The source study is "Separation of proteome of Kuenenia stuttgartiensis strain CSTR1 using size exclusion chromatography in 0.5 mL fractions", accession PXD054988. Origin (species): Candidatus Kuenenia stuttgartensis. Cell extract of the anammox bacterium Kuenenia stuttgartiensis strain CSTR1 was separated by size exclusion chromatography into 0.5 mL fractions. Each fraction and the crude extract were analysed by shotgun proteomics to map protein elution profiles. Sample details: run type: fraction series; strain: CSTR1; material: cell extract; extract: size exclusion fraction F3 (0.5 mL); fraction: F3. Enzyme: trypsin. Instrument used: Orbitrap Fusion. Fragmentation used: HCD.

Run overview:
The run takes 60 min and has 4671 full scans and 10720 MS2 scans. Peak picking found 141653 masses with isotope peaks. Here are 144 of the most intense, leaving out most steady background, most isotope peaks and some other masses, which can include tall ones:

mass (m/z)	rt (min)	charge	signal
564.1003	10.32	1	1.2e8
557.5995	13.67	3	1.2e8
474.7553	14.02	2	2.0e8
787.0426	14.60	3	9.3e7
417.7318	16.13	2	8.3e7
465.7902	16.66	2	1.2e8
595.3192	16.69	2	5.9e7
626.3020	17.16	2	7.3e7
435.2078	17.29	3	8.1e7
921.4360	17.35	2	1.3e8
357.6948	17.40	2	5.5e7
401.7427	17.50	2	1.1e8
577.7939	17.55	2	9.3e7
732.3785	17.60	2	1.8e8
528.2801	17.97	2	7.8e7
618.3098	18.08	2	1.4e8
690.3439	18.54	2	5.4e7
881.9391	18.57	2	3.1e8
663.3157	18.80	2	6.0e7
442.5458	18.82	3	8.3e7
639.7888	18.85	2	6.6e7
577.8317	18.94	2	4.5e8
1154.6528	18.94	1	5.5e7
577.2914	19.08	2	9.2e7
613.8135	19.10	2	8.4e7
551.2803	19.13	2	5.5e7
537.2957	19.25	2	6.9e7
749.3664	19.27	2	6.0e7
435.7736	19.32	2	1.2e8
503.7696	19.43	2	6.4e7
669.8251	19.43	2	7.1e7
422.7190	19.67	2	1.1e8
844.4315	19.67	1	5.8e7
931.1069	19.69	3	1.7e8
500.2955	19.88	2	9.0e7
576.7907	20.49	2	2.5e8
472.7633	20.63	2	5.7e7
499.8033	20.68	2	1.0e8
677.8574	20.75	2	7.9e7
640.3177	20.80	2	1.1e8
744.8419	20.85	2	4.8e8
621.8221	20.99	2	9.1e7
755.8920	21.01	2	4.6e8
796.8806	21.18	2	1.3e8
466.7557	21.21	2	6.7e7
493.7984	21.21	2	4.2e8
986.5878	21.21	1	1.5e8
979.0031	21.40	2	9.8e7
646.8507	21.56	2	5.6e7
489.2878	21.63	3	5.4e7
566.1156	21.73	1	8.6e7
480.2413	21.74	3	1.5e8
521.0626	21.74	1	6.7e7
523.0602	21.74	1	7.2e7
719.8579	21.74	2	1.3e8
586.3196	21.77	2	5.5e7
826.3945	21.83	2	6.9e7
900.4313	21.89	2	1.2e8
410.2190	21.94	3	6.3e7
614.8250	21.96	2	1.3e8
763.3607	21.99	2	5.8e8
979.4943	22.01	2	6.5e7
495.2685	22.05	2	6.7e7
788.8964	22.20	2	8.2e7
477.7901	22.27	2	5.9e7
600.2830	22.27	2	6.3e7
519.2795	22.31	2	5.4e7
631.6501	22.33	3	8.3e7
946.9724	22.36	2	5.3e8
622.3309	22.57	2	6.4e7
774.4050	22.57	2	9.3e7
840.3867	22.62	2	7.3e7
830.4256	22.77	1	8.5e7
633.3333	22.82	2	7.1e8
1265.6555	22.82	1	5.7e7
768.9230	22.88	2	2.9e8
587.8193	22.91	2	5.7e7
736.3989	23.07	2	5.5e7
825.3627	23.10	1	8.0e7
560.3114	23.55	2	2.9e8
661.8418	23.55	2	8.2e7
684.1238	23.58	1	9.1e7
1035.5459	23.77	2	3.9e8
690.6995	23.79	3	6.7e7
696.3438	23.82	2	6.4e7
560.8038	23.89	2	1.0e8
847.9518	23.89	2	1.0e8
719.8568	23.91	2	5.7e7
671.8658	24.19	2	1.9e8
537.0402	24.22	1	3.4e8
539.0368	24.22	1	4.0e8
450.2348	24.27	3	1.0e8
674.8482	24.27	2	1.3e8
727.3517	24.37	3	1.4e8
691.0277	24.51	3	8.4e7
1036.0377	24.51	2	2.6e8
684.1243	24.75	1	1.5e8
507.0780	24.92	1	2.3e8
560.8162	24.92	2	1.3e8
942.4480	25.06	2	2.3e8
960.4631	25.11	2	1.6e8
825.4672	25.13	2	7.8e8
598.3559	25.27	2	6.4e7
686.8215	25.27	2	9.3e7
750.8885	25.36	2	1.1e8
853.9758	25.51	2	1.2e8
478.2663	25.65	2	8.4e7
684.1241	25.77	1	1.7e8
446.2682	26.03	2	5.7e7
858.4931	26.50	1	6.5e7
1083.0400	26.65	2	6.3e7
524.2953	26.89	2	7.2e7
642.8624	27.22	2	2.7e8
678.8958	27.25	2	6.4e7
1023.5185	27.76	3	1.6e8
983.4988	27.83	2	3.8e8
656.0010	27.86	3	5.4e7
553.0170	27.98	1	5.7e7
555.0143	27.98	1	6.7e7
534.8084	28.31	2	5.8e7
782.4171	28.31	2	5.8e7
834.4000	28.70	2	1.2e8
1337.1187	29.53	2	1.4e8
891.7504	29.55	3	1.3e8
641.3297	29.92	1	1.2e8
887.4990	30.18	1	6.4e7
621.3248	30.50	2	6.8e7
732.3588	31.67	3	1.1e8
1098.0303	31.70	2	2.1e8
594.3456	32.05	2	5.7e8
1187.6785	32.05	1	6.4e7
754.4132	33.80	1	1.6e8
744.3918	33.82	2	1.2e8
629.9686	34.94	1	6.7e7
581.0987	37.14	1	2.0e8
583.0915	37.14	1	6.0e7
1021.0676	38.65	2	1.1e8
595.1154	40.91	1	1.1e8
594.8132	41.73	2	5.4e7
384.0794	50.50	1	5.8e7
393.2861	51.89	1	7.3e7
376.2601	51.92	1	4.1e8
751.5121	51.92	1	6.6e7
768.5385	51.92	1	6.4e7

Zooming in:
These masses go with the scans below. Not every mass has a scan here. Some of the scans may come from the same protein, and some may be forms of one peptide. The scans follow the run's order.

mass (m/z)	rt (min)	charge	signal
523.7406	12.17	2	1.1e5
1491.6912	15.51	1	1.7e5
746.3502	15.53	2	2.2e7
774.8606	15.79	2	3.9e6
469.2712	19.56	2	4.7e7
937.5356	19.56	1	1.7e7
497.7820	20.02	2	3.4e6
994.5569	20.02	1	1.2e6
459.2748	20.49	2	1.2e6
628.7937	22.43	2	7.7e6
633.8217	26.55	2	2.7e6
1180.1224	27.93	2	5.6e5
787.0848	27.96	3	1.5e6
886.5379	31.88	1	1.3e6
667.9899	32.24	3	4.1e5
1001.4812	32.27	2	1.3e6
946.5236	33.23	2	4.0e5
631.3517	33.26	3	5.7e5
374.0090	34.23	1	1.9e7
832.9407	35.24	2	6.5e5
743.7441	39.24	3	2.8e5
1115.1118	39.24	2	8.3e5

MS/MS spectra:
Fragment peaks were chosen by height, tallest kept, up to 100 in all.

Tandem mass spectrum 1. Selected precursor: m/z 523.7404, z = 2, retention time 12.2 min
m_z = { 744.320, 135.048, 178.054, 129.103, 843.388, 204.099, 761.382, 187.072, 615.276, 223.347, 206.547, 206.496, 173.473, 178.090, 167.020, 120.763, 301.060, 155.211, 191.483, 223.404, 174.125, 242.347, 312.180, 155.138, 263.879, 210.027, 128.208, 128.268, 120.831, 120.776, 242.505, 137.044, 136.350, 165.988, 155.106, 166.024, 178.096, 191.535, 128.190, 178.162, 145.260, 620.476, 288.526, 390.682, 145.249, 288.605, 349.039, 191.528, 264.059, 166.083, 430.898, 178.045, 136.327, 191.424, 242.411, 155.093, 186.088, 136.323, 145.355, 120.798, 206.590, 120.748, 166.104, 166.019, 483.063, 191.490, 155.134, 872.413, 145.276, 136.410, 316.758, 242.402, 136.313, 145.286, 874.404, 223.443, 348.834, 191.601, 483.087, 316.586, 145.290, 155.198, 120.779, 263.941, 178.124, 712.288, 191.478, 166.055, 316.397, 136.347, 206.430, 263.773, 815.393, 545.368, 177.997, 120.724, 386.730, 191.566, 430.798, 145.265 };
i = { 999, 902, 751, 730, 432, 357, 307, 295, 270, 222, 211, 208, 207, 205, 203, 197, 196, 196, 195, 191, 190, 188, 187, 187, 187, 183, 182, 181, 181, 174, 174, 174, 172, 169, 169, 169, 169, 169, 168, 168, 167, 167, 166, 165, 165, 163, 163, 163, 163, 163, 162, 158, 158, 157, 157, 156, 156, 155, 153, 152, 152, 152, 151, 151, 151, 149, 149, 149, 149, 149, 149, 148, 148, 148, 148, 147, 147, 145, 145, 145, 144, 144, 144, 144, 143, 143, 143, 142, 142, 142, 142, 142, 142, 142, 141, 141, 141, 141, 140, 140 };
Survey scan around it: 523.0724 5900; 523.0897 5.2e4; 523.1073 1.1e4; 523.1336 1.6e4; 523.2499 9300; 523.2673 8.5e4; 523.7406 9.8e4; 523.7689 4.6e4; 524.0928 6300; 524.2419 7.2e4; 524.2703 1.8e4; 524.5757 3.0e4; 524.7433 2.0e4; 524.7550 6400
Peptide call: KGEDANEVNA
Certainty: 50%
Labelled peaks: 186.088: y2-H2O, 187.072: y2-NH3, 204.099: y2, 615.276: b6, 744.320: b7, 815.393: a8, 843.388: b8

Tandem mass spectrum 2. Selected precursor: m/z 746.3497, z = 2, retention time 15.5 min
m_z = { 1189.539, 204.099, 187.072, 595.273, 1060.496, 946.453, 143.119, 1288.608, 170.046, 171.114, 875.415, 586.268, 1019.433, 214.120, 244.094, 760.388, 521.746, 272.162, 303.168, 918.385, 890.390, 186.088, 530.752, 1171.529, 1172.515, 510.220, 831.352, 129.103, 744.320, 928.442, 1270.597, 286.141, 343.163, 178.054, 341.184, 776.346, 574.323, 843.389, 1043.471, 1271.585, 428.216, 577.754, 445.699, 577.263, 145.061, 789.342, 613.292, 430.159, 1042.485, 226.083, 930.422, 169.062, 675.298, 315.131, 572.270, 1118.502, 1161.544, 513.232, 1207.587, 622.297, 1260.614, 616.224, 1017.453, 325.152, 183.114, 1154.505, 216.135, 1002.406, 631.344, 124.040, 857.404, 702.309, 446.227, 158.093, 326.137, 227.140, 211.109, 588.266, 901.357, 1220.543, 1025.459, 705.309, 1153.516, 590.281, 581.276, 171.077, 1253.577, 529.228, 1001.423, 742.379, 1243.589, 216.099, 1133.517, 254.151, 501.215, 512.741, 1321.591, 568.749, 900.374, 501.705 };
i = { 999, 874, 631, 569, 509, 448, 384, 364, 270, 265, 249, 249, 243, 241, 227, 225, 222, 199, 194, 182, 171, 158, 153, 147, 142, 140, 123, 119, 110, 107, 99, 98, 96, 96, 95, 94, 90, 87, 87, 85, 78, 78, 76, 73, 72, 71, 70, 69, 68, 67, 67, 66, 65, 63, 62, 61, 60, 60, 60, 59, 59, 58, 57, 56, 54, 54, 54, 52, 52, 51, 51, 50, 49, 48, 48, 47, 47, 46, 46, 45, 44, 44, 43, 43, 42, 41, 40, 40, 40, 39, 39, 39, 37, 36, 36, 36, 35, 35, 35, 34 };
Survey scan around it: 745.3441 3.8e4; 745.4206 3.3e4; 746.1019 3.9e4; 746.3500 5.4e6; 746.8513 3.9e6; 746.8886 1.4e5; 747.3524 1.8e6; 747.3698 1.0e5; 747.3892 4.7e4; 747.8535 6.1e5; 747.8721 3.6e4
Peptide call: GLTSSKGEDANEVNA
Certainty: 99%
Labelled peaks: 143.119: a2, 171.114: b2, 186.088: y2-H2O, 187.072: y2-NH3, 204.099: y2, 214.120: int VN, 216.099: int NE-CO, 216.135: int SK, 226.083: int NE-H2O, 244.094: int NE, 254.151: b3-H2O, 272.162: b3, 286.141: y3-NH3, 303.168: y3, 315.131: int ANE, 325.152: int NEV-H2O, 341.184: b4-H2O, 343.163: int NEV, 428.216: b5-H2O, 430.159: int EDAN, 446.227: b5, 521.746: b11-H2O^2, 529.228: y5-NH3, 530.752: b11^2, 574.323: b6, 586.268: b12-H2O^2, 595.273: b12^2, 631.344: b7, 742.379: b8-H2O, 760.388: b8, 857.404: b9-H2O, 875.415: b9, 900.374: y9-H2O, 901.357: y9-NH3, 918.385: y9, 928.442: b10-H2O, 946.453: b10, 1042.485: b11-H2O, 1043.471: b11-NH3, 1060.496: b11, 1133.517: y11, 1161.544: a12, 1171.529: b12-H2O, 1172.515: b12-NH3, 1189.539: b12, 1220.543: y12, 1260.614: a13, 1270.597: b13-H2O, 1271.585: b13-NH3, 1288.608: b13, 1321.591: y13

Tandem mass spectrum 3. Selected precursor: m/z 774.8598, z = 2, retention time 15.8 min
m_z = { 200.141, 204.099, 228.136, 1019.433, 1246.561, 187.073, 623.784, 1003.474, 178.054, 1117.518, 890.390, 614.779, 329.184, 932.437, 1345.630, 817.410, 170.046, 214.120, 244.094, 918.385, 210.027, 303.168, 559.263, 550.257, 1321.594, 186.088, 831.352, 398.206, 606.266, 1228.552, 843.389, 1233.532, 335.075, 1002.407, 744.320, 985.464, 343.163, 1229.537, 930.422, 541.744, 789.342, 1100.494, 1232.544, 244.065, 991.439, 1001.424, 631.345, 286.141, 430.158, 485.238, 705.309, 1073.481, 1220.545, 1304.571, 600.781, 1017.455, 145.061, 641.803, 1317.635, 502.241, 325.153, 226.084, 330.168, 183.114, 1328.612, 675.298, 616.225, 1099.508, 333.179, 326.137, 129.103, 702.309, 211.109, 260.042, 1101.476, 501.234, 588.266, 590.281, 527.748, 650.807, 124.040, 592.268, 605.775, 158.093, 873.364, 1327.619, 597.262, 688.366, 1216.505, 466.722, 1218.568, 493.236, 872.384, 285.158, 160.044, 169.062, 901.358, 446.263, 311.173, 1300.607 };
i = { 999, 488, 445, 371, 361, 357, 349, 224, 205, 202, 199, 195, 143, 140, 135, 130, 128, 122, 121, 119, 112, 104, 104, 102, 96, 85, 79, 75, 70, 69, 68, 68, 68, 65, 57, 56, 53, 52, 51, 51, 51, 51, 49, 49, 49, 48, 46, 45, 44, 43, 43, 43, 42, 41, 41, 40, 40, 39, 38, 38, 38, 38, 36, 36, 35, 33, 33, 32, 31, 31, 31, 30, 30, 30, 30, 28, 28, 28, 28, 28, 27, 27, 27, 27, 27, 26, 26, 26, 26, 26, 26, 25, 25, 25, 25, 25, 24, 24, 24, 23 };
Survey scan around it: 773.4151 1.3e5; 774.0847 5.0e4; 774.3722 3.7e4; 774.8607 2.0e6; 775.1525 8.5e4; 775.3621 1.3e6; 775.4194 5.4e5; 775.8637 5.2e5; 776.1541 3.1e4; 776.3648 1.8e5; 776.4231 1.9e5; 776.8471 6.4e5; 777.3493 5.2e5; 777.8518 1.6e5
Against scan 2, this peptide measures about 57.02 Da heavier. The peaks in common include that scan's y2, y3, y9, y12 and y13. Moved by the same mass: that scan's b2 to 228.136, b3 to 329.184, b6 to 631.345, b7 to 688.366, b8 to 817.410.
Peptide call: [Carbamidomethyl]-GLTSSKGEDANEVNA
Certainty: 55%
Labelled peaks: 186.088: y2-H2O, 187.073: y2-NH3, 200.141: a2, 204.099: y2, 214.120: int VN, 226.084: int NE-H2O, 228.136: b2, 244.094: int NE, 285.158: y3-H2O, 286.141: y3-NH3, 303.168: y3, 311.173: b3-H2O, 325.153: int NEV-H2O, 329.184: b3, 343.163: int NEV, 398.206: b4-H2O, 430.158: int EDAN, 466.722: b9^2, 485.238: b5-H2O, 493.236: b10-H2O^2, 502.241: b10^2, 550.257: b11-H2O^2, 559.263: b11^2, 614.779: b12-H2O^2, 623.784: b12^2, 631.345: b6, 688.366: b7, 817.410: b8, 901.358: y9-NH3, 918.385: y9, 932.437: b9, 985.464: b10-H2O, 1003.474: b10, 1099.508: b11-H2O, 1100.494: b11-NH3, 1117.518: b11, 1218.568: a12, 1220.545: y12, 1228.552: b12-H2O, 1229.537: b12-NH3, 1246.561: b12, 1304.571: y13-NH3, 1317.635: a13, 1321.594: y13, 1327.619: b13-H2O, 1328.612: b13-NH3, 1345.630: b13

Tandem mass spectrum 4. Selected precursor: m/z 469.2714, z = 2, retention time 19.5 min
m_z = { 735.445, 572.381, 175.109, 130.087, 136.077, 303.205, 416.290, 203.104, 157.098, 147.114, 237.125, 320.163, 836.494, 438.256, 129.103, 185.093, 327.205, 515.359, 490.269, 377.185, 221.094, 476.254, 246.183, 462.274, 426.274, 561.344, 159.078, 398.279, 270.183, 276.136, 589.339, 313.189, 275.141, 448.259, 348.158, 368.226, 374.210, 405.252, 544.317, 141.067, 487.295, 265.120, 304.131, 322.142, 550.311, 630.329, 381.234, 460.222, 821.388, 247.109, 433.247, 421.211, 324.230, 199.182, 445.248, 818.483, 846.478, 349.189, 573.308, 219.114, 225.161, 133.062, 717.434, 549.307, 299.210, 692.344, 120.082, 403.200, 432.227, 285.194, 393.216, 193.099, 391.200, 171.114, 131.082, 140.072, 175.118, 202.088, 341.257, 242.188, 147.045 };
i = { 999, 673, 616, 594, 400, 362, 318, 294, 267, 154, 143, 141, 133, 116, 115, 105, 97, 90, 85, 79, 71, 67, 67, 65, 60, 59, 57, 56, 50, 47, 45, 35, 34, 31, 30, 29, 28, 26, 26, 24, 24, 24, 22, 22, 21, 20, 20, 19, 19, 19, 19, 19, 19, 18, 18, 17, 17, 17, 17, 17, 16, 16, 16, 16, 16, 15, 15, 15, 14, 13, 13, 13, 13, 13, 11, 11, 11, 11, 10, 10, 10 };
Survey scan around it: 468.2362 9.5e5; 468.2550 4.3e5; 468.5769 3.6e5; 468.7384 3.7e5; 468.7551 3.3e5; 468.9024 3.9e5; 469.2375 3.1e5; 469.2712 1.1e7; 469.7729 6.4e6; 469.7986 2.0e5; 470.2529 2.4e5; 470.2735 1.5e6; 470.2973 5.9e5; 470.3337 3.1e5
Peptide call: TTYGVIGVK
Certainty: 99%
Labelled peaks: 129.103: y1-H2O, 130.087: y1-NH3, 136.077: imm(Y), 147.114: y1, 157.098: int GV, 171.114: int IG, 175.109: a2, 185.093: b2-H2O, 193.099: int YG-CO, 203.104: b2, 221.094: int YG, 237.125: int TY-CO, 246.183: y2, 247.109: int TY-H2O, 265.120: int TY, 270.183: int GVI, 285.194: y3-H2O, 303.205: y3, 304.131: int TYG-H2O, 320.163: int YGV, 322.142: int TYG, 327.205: int GVIG, 348.158: b3-H2O, 368.226: y7^2, 398.279: y4-H2O, 416.290: y4, 421.211: int TYGV, 433.247: int YGVI, 515.359: y5, 572.381: y6, 735.445: y7, 818.483: y8-H2O, 836.494: y8

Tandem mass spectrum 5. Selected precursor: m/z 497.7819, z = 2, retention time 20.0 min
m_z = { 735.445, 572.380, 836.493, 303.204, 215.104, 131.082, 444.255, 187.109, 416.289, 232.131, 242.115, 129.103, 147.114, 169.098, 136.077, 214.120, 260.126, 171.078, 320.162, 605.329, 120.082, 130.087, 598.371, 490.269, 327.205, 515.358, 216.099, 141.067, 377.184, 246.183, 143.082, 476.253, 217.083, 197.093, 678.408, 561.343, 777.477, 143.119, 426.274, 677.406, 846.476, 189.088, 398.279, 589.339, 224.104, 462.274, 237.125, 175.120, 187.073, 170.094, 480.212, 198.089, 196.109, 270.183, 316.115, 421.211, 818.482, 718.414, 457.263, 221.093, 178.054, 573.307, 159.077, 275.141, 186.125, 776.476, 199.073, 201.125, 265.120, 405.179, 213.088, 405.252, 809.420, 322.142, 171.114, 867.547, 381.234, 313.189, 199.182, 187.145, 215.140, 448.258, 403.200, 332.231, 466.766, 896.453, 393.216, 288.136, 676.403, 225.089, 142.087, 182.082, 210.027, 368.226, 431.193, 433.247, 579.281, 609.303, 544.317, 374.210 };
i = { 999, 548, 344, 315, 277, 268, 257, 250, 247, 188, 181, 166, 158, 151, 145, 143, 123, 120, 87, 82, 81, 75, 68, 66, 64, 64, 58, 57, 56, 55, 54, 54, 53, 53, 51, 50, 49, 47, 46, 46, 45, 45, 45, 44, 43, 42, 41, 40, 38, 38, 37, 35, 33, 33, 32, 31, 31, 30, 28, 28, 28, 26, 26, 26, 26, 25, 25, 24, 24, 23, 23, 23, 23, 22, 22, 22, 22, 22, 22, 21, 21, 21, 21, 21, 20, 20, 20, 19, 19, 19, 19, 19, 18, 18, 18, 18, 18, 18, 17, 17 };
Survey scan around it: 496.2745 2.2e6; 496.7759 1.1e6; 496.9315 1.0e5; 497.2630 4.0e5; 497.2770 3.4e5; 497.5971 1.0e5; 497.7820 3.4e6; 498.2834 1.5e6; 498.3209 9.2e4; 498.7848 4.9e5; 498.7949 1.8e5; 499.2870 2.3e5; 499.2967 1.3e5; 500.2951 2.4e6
Relative to scan 4, this peptide measures about 57.02 Da heavier. Shared peaks include that scan's y2, y3, y4, y5, y6, y7, y7^2 and y8. Shifted by that mass: scan 4's b2 to 260.126.
Peptide call: [Carbamidomethyl]-TTYGVIGVK
Certainty: 85%
Labelled peaks: 129.103: y1-H2O, 130.087: y1-NH3, 131.082: a1, 136.077: imm(Y), 143.119: int IG-CO, 147.114: y1, 159.077: b1, 171.114: int IG, 221.093: int YG, 232.131: a2, 237.125: int TY-CO, 242.115: b2-H2O, 246.183: y2, 260.126: b2, 265.120: int TY, 270.183: int GVI, 303.204: y3, 320.162: int YGV, 322.142: int TYG, 327.205: int GVIG, 368.226: y7^2, 398.279: y4-H2O, 405.179: b3-H2O, 416.289: y4, 421.211: int TYGV, 433.247: int YGVI, 480.212: b4, 515.358: y5, 572.380: y6, 579.281: b5, 718.414: y7-NH3, 735.445: y7, 818.482: y8-H2O, 836.493: y8

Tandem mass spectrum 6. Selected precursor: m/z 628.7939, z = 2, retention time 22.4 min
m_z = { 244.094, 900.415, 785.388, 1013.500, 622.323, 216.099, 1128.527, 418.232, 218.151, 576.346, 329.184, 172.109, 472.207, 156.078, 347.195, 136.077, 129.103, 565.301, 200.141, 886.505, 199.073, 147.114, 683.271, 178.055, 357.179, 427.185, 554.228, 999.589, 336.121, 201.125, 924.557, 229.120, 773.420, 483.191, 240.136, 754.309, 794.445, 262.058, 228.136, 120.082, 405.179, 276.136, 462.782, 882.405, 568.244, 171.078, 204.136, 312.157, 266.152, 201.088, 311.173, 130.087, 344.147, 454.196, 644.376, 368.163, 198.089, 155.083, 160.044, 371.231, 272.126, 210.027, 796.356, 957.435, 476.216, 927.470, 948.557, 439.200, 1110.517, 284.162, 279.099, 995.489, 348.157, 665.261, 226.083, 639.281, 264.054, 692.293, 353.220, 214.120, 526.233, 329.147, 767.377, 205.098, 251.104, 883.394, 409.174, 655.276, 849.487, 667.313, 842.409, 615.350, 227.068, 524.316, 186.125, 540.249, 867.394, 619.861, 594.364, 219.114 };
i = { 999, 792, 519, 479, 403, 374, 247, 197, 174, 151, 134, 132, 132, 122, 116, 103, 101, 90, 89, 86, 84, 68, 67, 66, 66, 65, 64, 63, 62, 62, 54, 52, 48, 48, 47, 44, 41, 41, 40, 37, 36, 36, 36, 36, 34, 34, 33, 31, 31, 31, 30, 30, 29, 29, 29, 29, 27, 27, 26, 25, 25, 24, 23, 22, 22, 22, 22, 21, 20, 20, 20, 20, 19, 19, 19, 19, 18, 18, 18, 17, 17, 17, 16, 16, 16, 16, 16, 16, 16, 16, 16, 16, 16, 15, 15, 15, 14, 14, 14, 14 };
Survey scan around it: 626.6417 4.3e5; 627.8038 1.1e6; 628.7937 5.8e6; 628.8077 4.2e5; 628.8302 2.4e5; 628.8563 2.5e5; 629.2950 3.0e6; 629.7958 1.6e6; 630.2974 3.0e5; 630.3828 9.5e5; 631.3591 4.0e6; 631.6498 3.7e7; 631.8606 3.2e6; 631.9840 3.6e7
Peptide call: [Carbamidomethyl]-ADIDYGFAEAK
Certainty: 80%
Labelled peaks: 120.082: imm(F), 129.103: y1-H2O, 130.087: y1-NH3, 136.077: imm(Y), 147.114: y1, 200.141: y2-H2O, 201.088: int AE, 201.125: y2-NH3, 205.098: int GF, 216.099: a2, 218.151: y2, 219.114: int FA, 226.083: b2-H2O, 229.120: int DI, 244.094: b2, 251.104: int DY-CO, 272.126: int AEA, 276.136: int GFA, 279.099: int DY, 329.184: a3, 336.121: int DYG, 344.147: int DID, 347.195: y3, 348.157: int FAE, 357.179: b3, 368.163: int YGF, 405.179: int GFAE, 418.232: y4, 439.200: int YGFA, 454.196: b4-H2O, 472.207: b4, 483.191: int DYGF, 565.301: y5, 622.323: y6, 692.293: b6, 767.377: y7-H2O, 785.388: y7, 882.405: y8-H2O, 883.394: y8-NH3, 900.415: y8, 995.489: y9-H2O, 1013.500: y9, 1110.517: y10-H2O, 1128.527: y10

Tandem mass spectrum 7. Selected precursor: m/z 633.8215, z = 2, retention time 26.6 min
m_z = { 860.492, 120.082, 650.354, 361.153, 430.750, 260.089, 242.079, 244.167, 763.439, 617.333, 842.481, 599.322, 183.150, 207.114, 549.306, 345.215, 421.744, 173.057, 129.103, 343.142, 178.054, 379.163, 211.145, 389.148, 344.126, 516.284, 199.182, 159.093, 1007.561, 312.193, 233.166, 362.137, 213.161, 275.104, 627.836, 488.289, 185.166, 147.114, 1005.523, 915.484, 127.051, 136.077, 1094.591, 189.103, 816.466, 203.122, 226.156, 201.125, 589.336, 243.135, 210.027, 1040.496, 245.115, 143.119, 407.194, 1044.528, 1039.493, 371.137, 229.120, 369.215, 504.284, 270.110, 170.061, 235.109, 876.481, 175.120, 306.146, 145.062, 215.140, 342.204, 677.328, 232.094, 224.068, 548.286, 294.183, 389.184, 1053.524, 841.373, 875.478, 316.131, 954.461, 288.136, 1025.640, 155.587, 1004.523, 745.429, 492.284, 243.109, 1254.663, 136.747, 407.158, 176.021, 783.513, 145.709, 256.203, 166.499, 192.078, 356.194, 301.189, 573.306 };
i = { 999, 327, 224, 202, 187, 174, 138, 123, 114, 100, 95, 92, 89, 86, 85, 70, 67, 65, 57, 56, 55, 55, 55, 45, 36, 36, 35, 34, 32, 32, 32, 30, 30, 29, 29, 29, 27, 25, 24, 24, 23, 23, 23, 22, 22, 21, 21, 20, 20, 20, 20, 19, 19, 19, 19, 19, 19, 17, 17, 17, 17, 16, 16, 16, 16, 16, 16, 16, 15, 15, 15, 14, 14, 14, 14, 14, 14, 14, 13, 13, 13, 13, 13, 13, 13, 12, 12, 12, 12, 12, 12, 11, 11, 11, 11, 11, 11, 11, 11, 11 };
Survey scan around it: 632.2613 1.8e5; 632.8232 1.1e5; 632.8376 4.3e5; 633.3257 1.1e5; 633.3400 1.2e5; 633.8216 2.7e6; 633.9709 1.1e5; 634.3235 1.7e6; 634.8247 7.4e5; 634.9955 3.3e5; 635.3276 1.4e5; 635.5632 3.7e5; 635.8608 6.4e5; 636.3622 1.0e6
Peptide call: GDSFPLTGFTPK
Certainty: 99%
Labelled peaks: 120.082: imm(F), 129.103: y1-H2O, 145.062: a2, 147.114: y1, 173.057: b2, 183.150: int PL-CO, 207.114: int SF-CO, 211.145: int PL, 215.140: int LT, 226.156: y2-H2O, 232.094: a3, 235.109: int SF, 242.079: b3-H2O, 244.167: y2, 260.089: b3, 288.136: int TGF-H2O, 294.183: int PLT-H2O, 306.146: int TGF, 312.193: int PLT, 345.215: y3, 369.215: int PLTG, 379.163: a4, 389.148: b4-H2O, 407.158: b4, 407.194: int TGFT, 421.744: y8-H2O^2, 430.750: y8^2, 492.284: y4, 504.284: y9^2, 516.284: int PLTGF, 549.306: y5, 617.333: int PLTGFT, 650.354: y6, 745.429: y7-H2O, 763.439: y7, 842.481: y8-H2O, 860.492: y8, 1007.561: y9, 1094.591: y10

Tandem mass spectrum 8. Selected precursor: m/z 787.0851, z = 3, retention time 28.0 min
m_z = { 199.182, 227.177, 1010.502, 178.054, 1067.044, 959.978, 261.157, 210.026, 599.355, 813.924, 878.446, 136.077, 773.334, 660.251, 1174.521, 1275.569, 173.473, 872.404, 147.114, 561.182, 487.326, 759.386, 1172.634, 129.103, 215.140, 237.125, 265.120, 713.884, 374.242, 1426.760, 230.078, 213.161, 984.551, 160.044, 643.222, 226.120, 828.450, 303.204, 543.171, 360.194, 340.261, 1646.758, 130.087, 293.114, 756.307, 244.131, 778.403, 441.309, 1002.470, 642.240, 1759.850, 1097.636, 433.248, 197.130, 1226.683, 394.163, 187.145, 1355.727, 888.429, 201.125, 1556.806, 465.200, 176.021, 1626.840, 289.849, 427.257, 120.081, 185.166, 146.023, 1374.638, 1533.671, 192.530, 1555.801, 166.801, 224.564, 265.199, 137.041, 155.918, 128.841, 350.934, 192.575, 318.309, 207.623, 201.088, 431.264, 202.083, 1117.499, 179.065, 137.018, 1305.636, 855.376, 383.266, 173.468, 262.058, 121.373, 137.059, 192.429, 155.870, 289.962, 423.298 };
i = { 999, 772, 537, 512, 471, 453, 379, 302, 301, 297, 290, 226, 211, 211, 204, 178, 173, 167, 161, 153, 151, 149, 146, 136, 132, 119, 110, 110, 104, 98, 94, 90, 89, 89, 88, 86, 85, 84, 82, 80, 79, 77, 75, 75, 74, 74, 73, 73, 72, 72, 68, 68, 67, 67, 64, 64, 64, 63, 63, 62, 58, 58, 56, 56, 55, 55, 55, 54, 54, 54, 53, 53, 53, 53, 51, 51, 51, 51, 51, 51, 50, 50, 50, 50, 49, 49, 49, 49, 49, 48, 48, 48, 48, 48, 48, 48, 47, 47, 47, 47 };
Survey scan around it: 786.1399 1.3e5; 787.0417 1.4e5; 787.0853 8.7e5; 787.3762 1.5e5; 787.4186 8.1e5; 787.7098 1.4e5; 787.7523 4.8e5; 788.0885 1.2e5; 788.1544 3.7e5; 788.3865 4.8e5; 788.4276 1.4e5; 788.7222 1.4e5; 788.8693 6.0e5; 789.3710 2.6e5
Peptide call: IIITYEAEAEEIRPEDIINK
Certainty: 99%
Labelled peaks: 129.103: y1-H2O, 130.087: y1-NH3, 136.077: imm(Y), 147.114: y1, 187.145: int IT-CO, 197.130: int IT-H2O, 199.182: a2, 201.088: int EA, 215.140: int IT, 227.177: b2, 237.125: int TY-CO, 244.131: y2-NH3, 261.157: y2, 265.120: int TY, 293.114: int YE, 340.261: b3, 374.242: y3, 394.163: int TYE, 423.298: b4-H2O, 441.309: b4, 465.200: int TYEA, 487.326: y4, 713.884: y12^2, 778.403: y13^2, 813.924: y14^2, 828.450: y7, 878.446: y15^2, 959.978: y16^2, 984.551: y8, 1010.502: y17^2, 1067.044: y18^2, 1097.636: y9, 1226.683: y10, 1355.727: y11, 1426.760: y12, 1555.801: y13, 1556.806: y13 iso1, 1626.840: y14

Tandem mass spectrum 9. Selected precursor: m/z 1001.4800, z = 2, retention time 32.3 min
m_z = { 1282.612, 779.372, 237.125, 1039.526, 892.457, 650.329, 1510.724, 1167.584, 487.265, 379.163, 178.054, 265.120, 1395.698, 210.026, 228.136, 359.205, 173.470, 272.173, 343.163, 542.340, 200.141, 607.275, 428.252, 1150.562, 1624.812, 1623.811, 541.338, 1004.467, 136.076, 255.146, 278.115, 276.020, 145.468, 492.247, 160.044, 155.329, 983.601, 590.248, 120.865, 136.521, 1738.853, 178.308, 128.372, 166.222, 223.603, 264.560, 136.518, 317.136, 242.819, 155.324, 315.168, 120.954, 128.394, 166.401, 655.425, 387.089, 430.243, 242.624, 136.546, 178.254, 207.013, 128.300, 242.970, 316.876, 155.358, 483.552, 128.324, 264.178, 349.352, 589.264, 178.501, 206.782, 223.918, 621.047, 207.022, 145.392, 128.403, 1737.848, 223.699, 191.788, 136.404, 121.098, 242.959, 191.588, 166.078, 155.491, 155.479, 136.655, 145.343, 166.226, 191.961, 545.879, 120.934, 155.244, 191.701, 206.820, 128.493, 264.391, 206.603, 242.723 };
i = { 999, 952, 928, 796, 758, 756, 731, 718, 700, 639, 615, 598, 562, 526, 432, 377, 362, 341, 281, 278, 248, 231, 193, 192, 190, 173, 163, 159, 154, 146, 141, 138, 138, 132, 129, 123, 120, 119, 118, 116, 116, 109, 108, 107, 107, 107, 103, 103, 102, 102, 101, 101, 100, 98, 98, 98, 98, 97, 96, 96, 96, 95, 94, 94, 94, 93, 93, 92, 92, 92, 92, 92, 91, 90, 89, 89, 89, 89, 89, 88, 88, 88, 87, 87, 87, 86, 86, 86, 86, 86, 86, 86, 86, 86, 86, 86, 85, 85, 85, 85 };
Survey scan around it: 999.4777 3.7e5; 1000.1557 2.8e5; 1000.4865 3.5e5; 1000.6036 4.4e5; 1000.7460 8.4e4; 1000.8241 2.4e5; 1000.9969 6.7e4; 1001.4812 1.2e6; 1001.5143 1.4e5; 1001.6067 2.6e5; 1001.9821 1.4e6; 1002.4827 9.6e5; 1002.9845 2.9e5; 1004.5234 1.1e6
Peptide call: TYNLDLDQFIEYGASPR
Certainty: 99%
Labelled peaks: 136.076: imm(Y), 200.141: int NL-CO, 228.136: int NL, 237.125: a2, 255.146: y2-NH3, 265.120: b2, 272.173: y2, 278.115: int YN, 343.163: int NLD, 359.205: y3, 379.163: b3, 430.243: y4, 487.265: y5, 492.247: b4, 589.264: b5-H2O, 590.248: b5-NH3, 607.275: b5, 650.329: y6, 779.372: y7, 892.457: y8, 1039.526: y9, 1150.562: y10-NH3, 1167.584: y10, 1282.612: y11, 1395.698: y12, 1510.724: y13, 1623.811: y14, 1624.812: y14 iso1, 1737.848: y15, 1738.853: y15 iso1

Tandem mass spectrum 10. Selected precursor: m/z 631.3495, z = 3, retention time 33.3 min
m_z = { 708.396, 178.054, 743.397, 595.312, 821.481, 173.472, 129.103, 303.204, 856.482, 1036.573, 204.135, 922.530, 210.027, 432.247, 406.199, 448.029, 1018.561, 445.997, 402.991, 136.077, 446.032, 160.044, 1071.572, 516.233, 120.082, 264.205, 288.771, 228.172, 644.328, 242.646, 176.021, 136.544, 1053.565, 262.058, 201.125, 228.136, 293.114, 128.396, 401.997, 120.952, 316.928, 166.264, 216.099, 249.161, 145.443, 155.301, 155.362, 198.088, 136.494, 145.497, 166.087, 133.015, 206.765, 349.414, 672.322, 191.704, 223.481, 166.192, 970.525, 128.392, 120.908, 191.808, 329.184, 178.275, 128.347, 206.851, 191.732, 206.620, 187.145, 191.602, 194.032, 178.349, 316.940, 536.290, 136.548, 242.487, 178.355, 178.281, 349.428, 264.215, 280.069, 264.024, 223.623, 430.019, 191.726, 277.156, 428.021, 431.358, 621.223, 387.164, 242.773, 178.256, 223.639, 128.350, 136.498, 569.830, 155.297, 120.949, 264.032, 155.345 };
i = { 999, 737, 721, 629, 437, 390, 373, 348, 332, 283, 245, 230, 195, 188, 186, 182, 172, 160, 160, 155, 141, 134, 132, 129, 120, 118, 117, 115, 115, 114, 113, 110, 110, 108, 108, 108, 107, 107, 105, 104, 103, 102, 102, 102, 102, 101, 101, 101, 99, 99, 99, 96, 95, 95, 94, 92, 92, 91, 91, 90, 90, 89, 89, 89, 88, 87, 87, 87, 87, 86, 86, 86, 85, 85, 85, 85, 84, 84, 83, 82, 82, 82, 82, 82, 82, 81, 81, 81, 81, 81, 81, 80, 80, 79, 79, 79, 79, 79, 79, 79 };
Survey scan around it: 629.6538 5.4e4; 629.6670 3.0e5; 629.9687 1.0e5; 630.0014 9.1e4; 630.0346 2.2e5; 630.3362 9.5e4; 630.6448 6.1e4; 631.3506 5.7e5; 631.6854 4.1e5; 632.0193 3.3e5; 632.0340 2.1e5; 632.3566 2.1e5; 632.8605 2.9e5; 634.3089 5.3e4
Peptide call: VKAESDLINTLLYEVGK
Certainty: 99%
Labelled peaks: 129.103: y1-H2O, 136.077: imm(Y), 204.135: y2, 228.172: b2, 303.204: y3, 329.184: int KAE, 406.199: int LYE, 432.247: y4, 536.290: b10^2, 595.312: y5, 708.396: y6, 743.397: b7, 821.481: y7, 856.482: b8, 922.530: y8, 970.525: b9, 1018.561: y9-H2O, 1036.573: y9, 1053.565: b10-H2O, 1071.572: b10

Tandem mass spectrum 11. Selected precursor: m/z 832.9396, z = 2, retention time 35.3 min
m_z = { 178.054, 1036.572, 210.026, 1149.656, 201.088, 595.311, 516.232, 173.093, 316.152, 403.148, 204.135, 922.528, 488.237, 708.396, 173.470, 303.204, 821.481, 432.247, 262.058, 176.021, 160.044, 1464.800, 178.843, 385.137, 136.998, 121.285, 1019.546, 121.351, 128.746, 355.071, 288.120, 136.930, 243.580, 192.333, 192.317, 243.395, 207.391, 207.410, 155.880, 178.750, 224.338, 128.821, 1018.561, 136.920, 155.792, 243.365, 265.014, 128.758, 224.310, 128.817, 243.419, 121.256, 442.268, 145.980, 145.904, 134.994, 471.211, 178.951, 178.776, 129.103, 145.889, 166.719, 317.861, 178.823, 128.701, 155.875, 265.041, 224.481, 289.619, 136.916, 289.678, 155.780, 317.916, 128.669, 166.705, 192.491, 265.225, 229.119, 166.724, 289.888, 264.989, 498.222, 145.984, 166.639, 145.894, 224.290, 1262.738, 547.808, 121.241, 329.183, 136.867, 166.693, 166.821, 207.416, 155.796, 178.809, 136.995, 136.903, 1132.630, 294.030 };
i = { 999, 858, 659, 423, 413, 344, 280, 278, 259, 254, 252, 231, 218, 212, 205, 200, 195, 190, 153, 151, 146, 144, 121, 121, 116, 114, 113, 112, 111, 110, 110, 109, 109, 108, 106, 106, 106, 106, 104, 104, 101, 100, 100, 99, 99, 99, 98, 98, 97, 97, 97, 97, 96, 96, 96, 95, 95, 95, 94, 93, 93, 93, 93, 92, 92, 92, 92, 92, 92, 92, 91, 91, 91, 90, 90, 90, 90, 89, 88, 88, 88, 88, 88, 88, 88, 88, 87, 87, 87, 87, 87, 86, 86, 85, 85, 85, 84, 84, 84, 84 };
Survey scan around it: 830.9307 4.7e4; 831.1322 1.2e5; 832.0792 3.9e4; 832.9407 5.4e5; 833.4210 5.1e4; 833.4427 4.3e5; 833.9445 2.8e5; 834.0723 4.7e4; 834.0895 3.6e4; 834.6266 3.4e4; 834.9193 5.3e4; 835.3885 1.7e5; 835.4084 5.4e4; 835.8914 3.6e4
Compared with scan 10, this peptide measures about 227.16 Da lighter. The peaks in common include scan 10's y2, y3, y4, y5, y6, y7, y8 and y9. Moved by the same mass: scan 10's b7 to 516.232 (b5 here).
Peptide call: AESDLINTLLYEVGK
Certainty: 99%
Labelled peaks: 129.103: y1-H2O, 173.093: a2, 201.088: b2, 204.135: y2, 288.120: b3, 303.204: y3, 316.152: int SDL, 329.183: int INT, 385.137: b4-H2O, 403.148: b4, 432.247: y4, 442.268: int LINT, 488.237: a5, 498.222: b5-H2O, 516.232: b5, 595.311: y5, 708.396: y6, 821.481: y7, 922.528: y8, 1018.561: y9-H2O, 1019.546: y9-NH3, 1036.572: y9, 1132.630: y10-NH3, 1149.656: y10, 1262.738: y11, 1464.800: y13

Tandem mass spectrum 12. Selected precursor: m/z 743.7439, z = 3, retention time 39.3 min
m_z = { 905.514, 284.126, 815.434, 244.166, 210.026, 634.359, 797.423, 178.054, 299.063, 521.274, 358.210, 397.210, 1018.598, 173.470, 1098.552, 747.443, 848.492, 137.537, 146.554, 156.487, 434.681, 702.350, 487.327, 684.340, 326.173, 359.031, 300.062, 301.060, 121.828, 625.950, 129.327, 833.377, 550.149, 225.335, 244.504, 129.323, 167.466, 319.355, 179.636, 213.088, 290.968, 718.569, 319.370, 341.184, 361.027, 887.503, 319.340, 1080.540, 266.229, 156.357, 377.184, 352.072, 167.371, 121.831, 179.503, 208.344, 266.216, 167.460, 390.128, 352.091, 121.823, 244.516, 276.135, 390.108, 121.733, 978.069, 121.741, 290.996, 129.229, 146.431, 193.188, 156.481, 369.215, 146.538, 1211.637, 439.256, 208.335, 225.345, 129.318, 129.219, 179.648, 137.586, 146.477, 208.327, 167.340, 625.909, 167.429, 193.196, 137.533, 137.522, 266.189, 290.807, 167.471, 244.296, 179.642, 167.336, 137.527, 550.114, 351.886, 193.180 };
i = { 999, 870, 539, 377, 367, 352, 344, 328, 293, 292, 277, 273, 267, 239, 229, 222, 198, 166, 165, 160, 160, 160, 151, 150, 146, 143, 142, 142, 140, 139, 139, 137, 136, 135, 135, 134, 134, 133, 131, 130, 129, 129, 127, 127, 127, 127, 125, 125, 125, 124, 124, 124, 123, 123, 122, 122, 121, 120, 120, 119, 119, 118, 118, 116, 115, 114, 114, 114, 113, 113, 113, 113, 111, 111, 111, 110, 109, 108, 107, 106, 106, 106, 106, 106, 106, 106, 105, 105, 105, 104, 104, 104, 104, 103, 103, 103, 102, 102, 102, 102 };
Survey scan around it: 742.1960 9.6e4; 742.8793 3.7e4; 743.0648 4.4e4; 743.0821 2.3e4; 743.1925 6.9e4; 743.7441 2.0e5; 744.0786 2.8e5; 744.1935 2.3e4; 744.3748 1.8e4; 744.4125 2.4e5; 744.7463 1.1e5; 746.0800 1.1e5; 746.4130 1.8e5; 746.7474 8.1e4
Peptide call: QFTPDLLPADLLGTLIYNPK
Certainty: 99%
Labelled peaks: 244.166: y2, 276.135: b2, 284.126: int PAD, 326.173: int PDL, 341.184: y3-NH3, 358.210: y3, 377.184: b3, 397.210: int LPAD, 439.256: int PDLL, 521.274: y4, 634.359: y5, 684.340: b6-H2O, 702.350: b6, 747.443: y6, 797.423: b7-H2O, 815.434: b7, 848.492: y7, 887.503: y8-H2O, 905.514: y8, 1018.598: y9, 1080.540: b10-H2O, 1098.552: b10, 1211.637: b11

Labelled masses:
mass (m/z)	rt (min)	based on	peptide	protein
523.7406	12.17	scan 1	KGEDANEVNA (only a guess)	rpsC, if the peptide is right
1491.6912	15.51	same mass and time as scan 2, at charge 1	GLTSSKGEDANEVNA	rpsC
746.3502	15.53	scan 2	GLTSSKGEDANEVNA	rpsC
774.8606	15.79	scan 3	[Carbamidomethyl]-GLTSSKGEDANEVNA (uncertain)	rpsC, if the peptide is right
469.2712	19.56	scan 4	TTYGVIGVK	rpsC
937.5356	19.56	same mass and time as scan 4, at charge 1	TTYGVIGVK	rpsC
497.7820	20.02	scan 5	[Carbamidomethyl]-TTYGVIGVK	rpsC
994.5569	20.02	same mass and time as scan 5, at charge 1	[Carbamidomethyl]-TTYGVIGVK	rpsC
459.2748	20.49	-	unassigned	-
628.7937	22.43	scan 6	[Carbamidomethyl]-ADIDYGFAEAK (uncertain)	rpsC, if the peptide is right
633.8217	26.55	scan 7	GDSFPLTGFTPK	TIGR04076 family protein (Q1PY40)
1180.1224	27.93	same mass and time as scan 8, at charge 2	IIITYEAEAEEIRPEDIINK	MoxR-like ATPase in aerotolerance operon (Q1Q2G9)
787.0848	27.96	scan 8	IIITYEAEAEEIRPEDIINK	MoxR-like ATPase in aerotolerance operon (Q1Q2G9)
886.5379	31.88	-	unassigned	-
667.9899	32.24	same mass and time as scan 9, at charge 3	TYNLDLDQFIEYGASPR	MoxR-like ATPase in aerotolerance operon (Q1Q2G9)
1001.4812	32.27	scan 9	TYNLDLDQFIEYGASPR	MoxR-like ATPase in aerotolerance operon (Q1Q2G9)
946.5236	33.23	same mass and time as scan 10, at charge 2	VKAESDLINTLLYEVGK	MoxR-like ATPase in aerotolerance operon (Q1Q2G9)
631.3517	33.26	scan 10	VKAESDLINTLLYEVGK	MoxR-like ATPase in aerotolerance operon (Q1Q2G9)
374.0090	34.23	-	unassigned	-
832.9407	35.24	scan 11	AESDLINTLLYEVGK	MoxR-like ATPase in aerotolerance operon (Q1Q2G9)
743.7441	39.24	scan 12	QFTPDLLPADLLGTLIYNPK	MoxR-like ATPase in aerotolerance operon (Q1Q2G9)
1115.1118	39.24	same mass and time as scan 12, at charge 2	QFTPDLLPADLLGTLIYNPK	MoxR-like ATPase in aerotolerance operon (Q1Q2G9)

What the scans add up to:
- Scans 2, 4 and 5: 2 peptides of Small ribosomal subunit protein uS3 (rpsC, Q1Q151, Kuenenia stuttgartiensis). These scans cover residues 191-199 and 205-219 of its 219 residues. Scans 1, 3 and 6 may belong here too.
- Scans 8, 9, 10, 11 and 12: 5 peptides of MoxR-like ATPase in aerotolerance operon (KsCSTR_19160, Q1Q2G9, Kuenenia stuttgartiensis). These scans cover residues 12-28, 79-98, 248-264 and 302-321 of its 329 residues.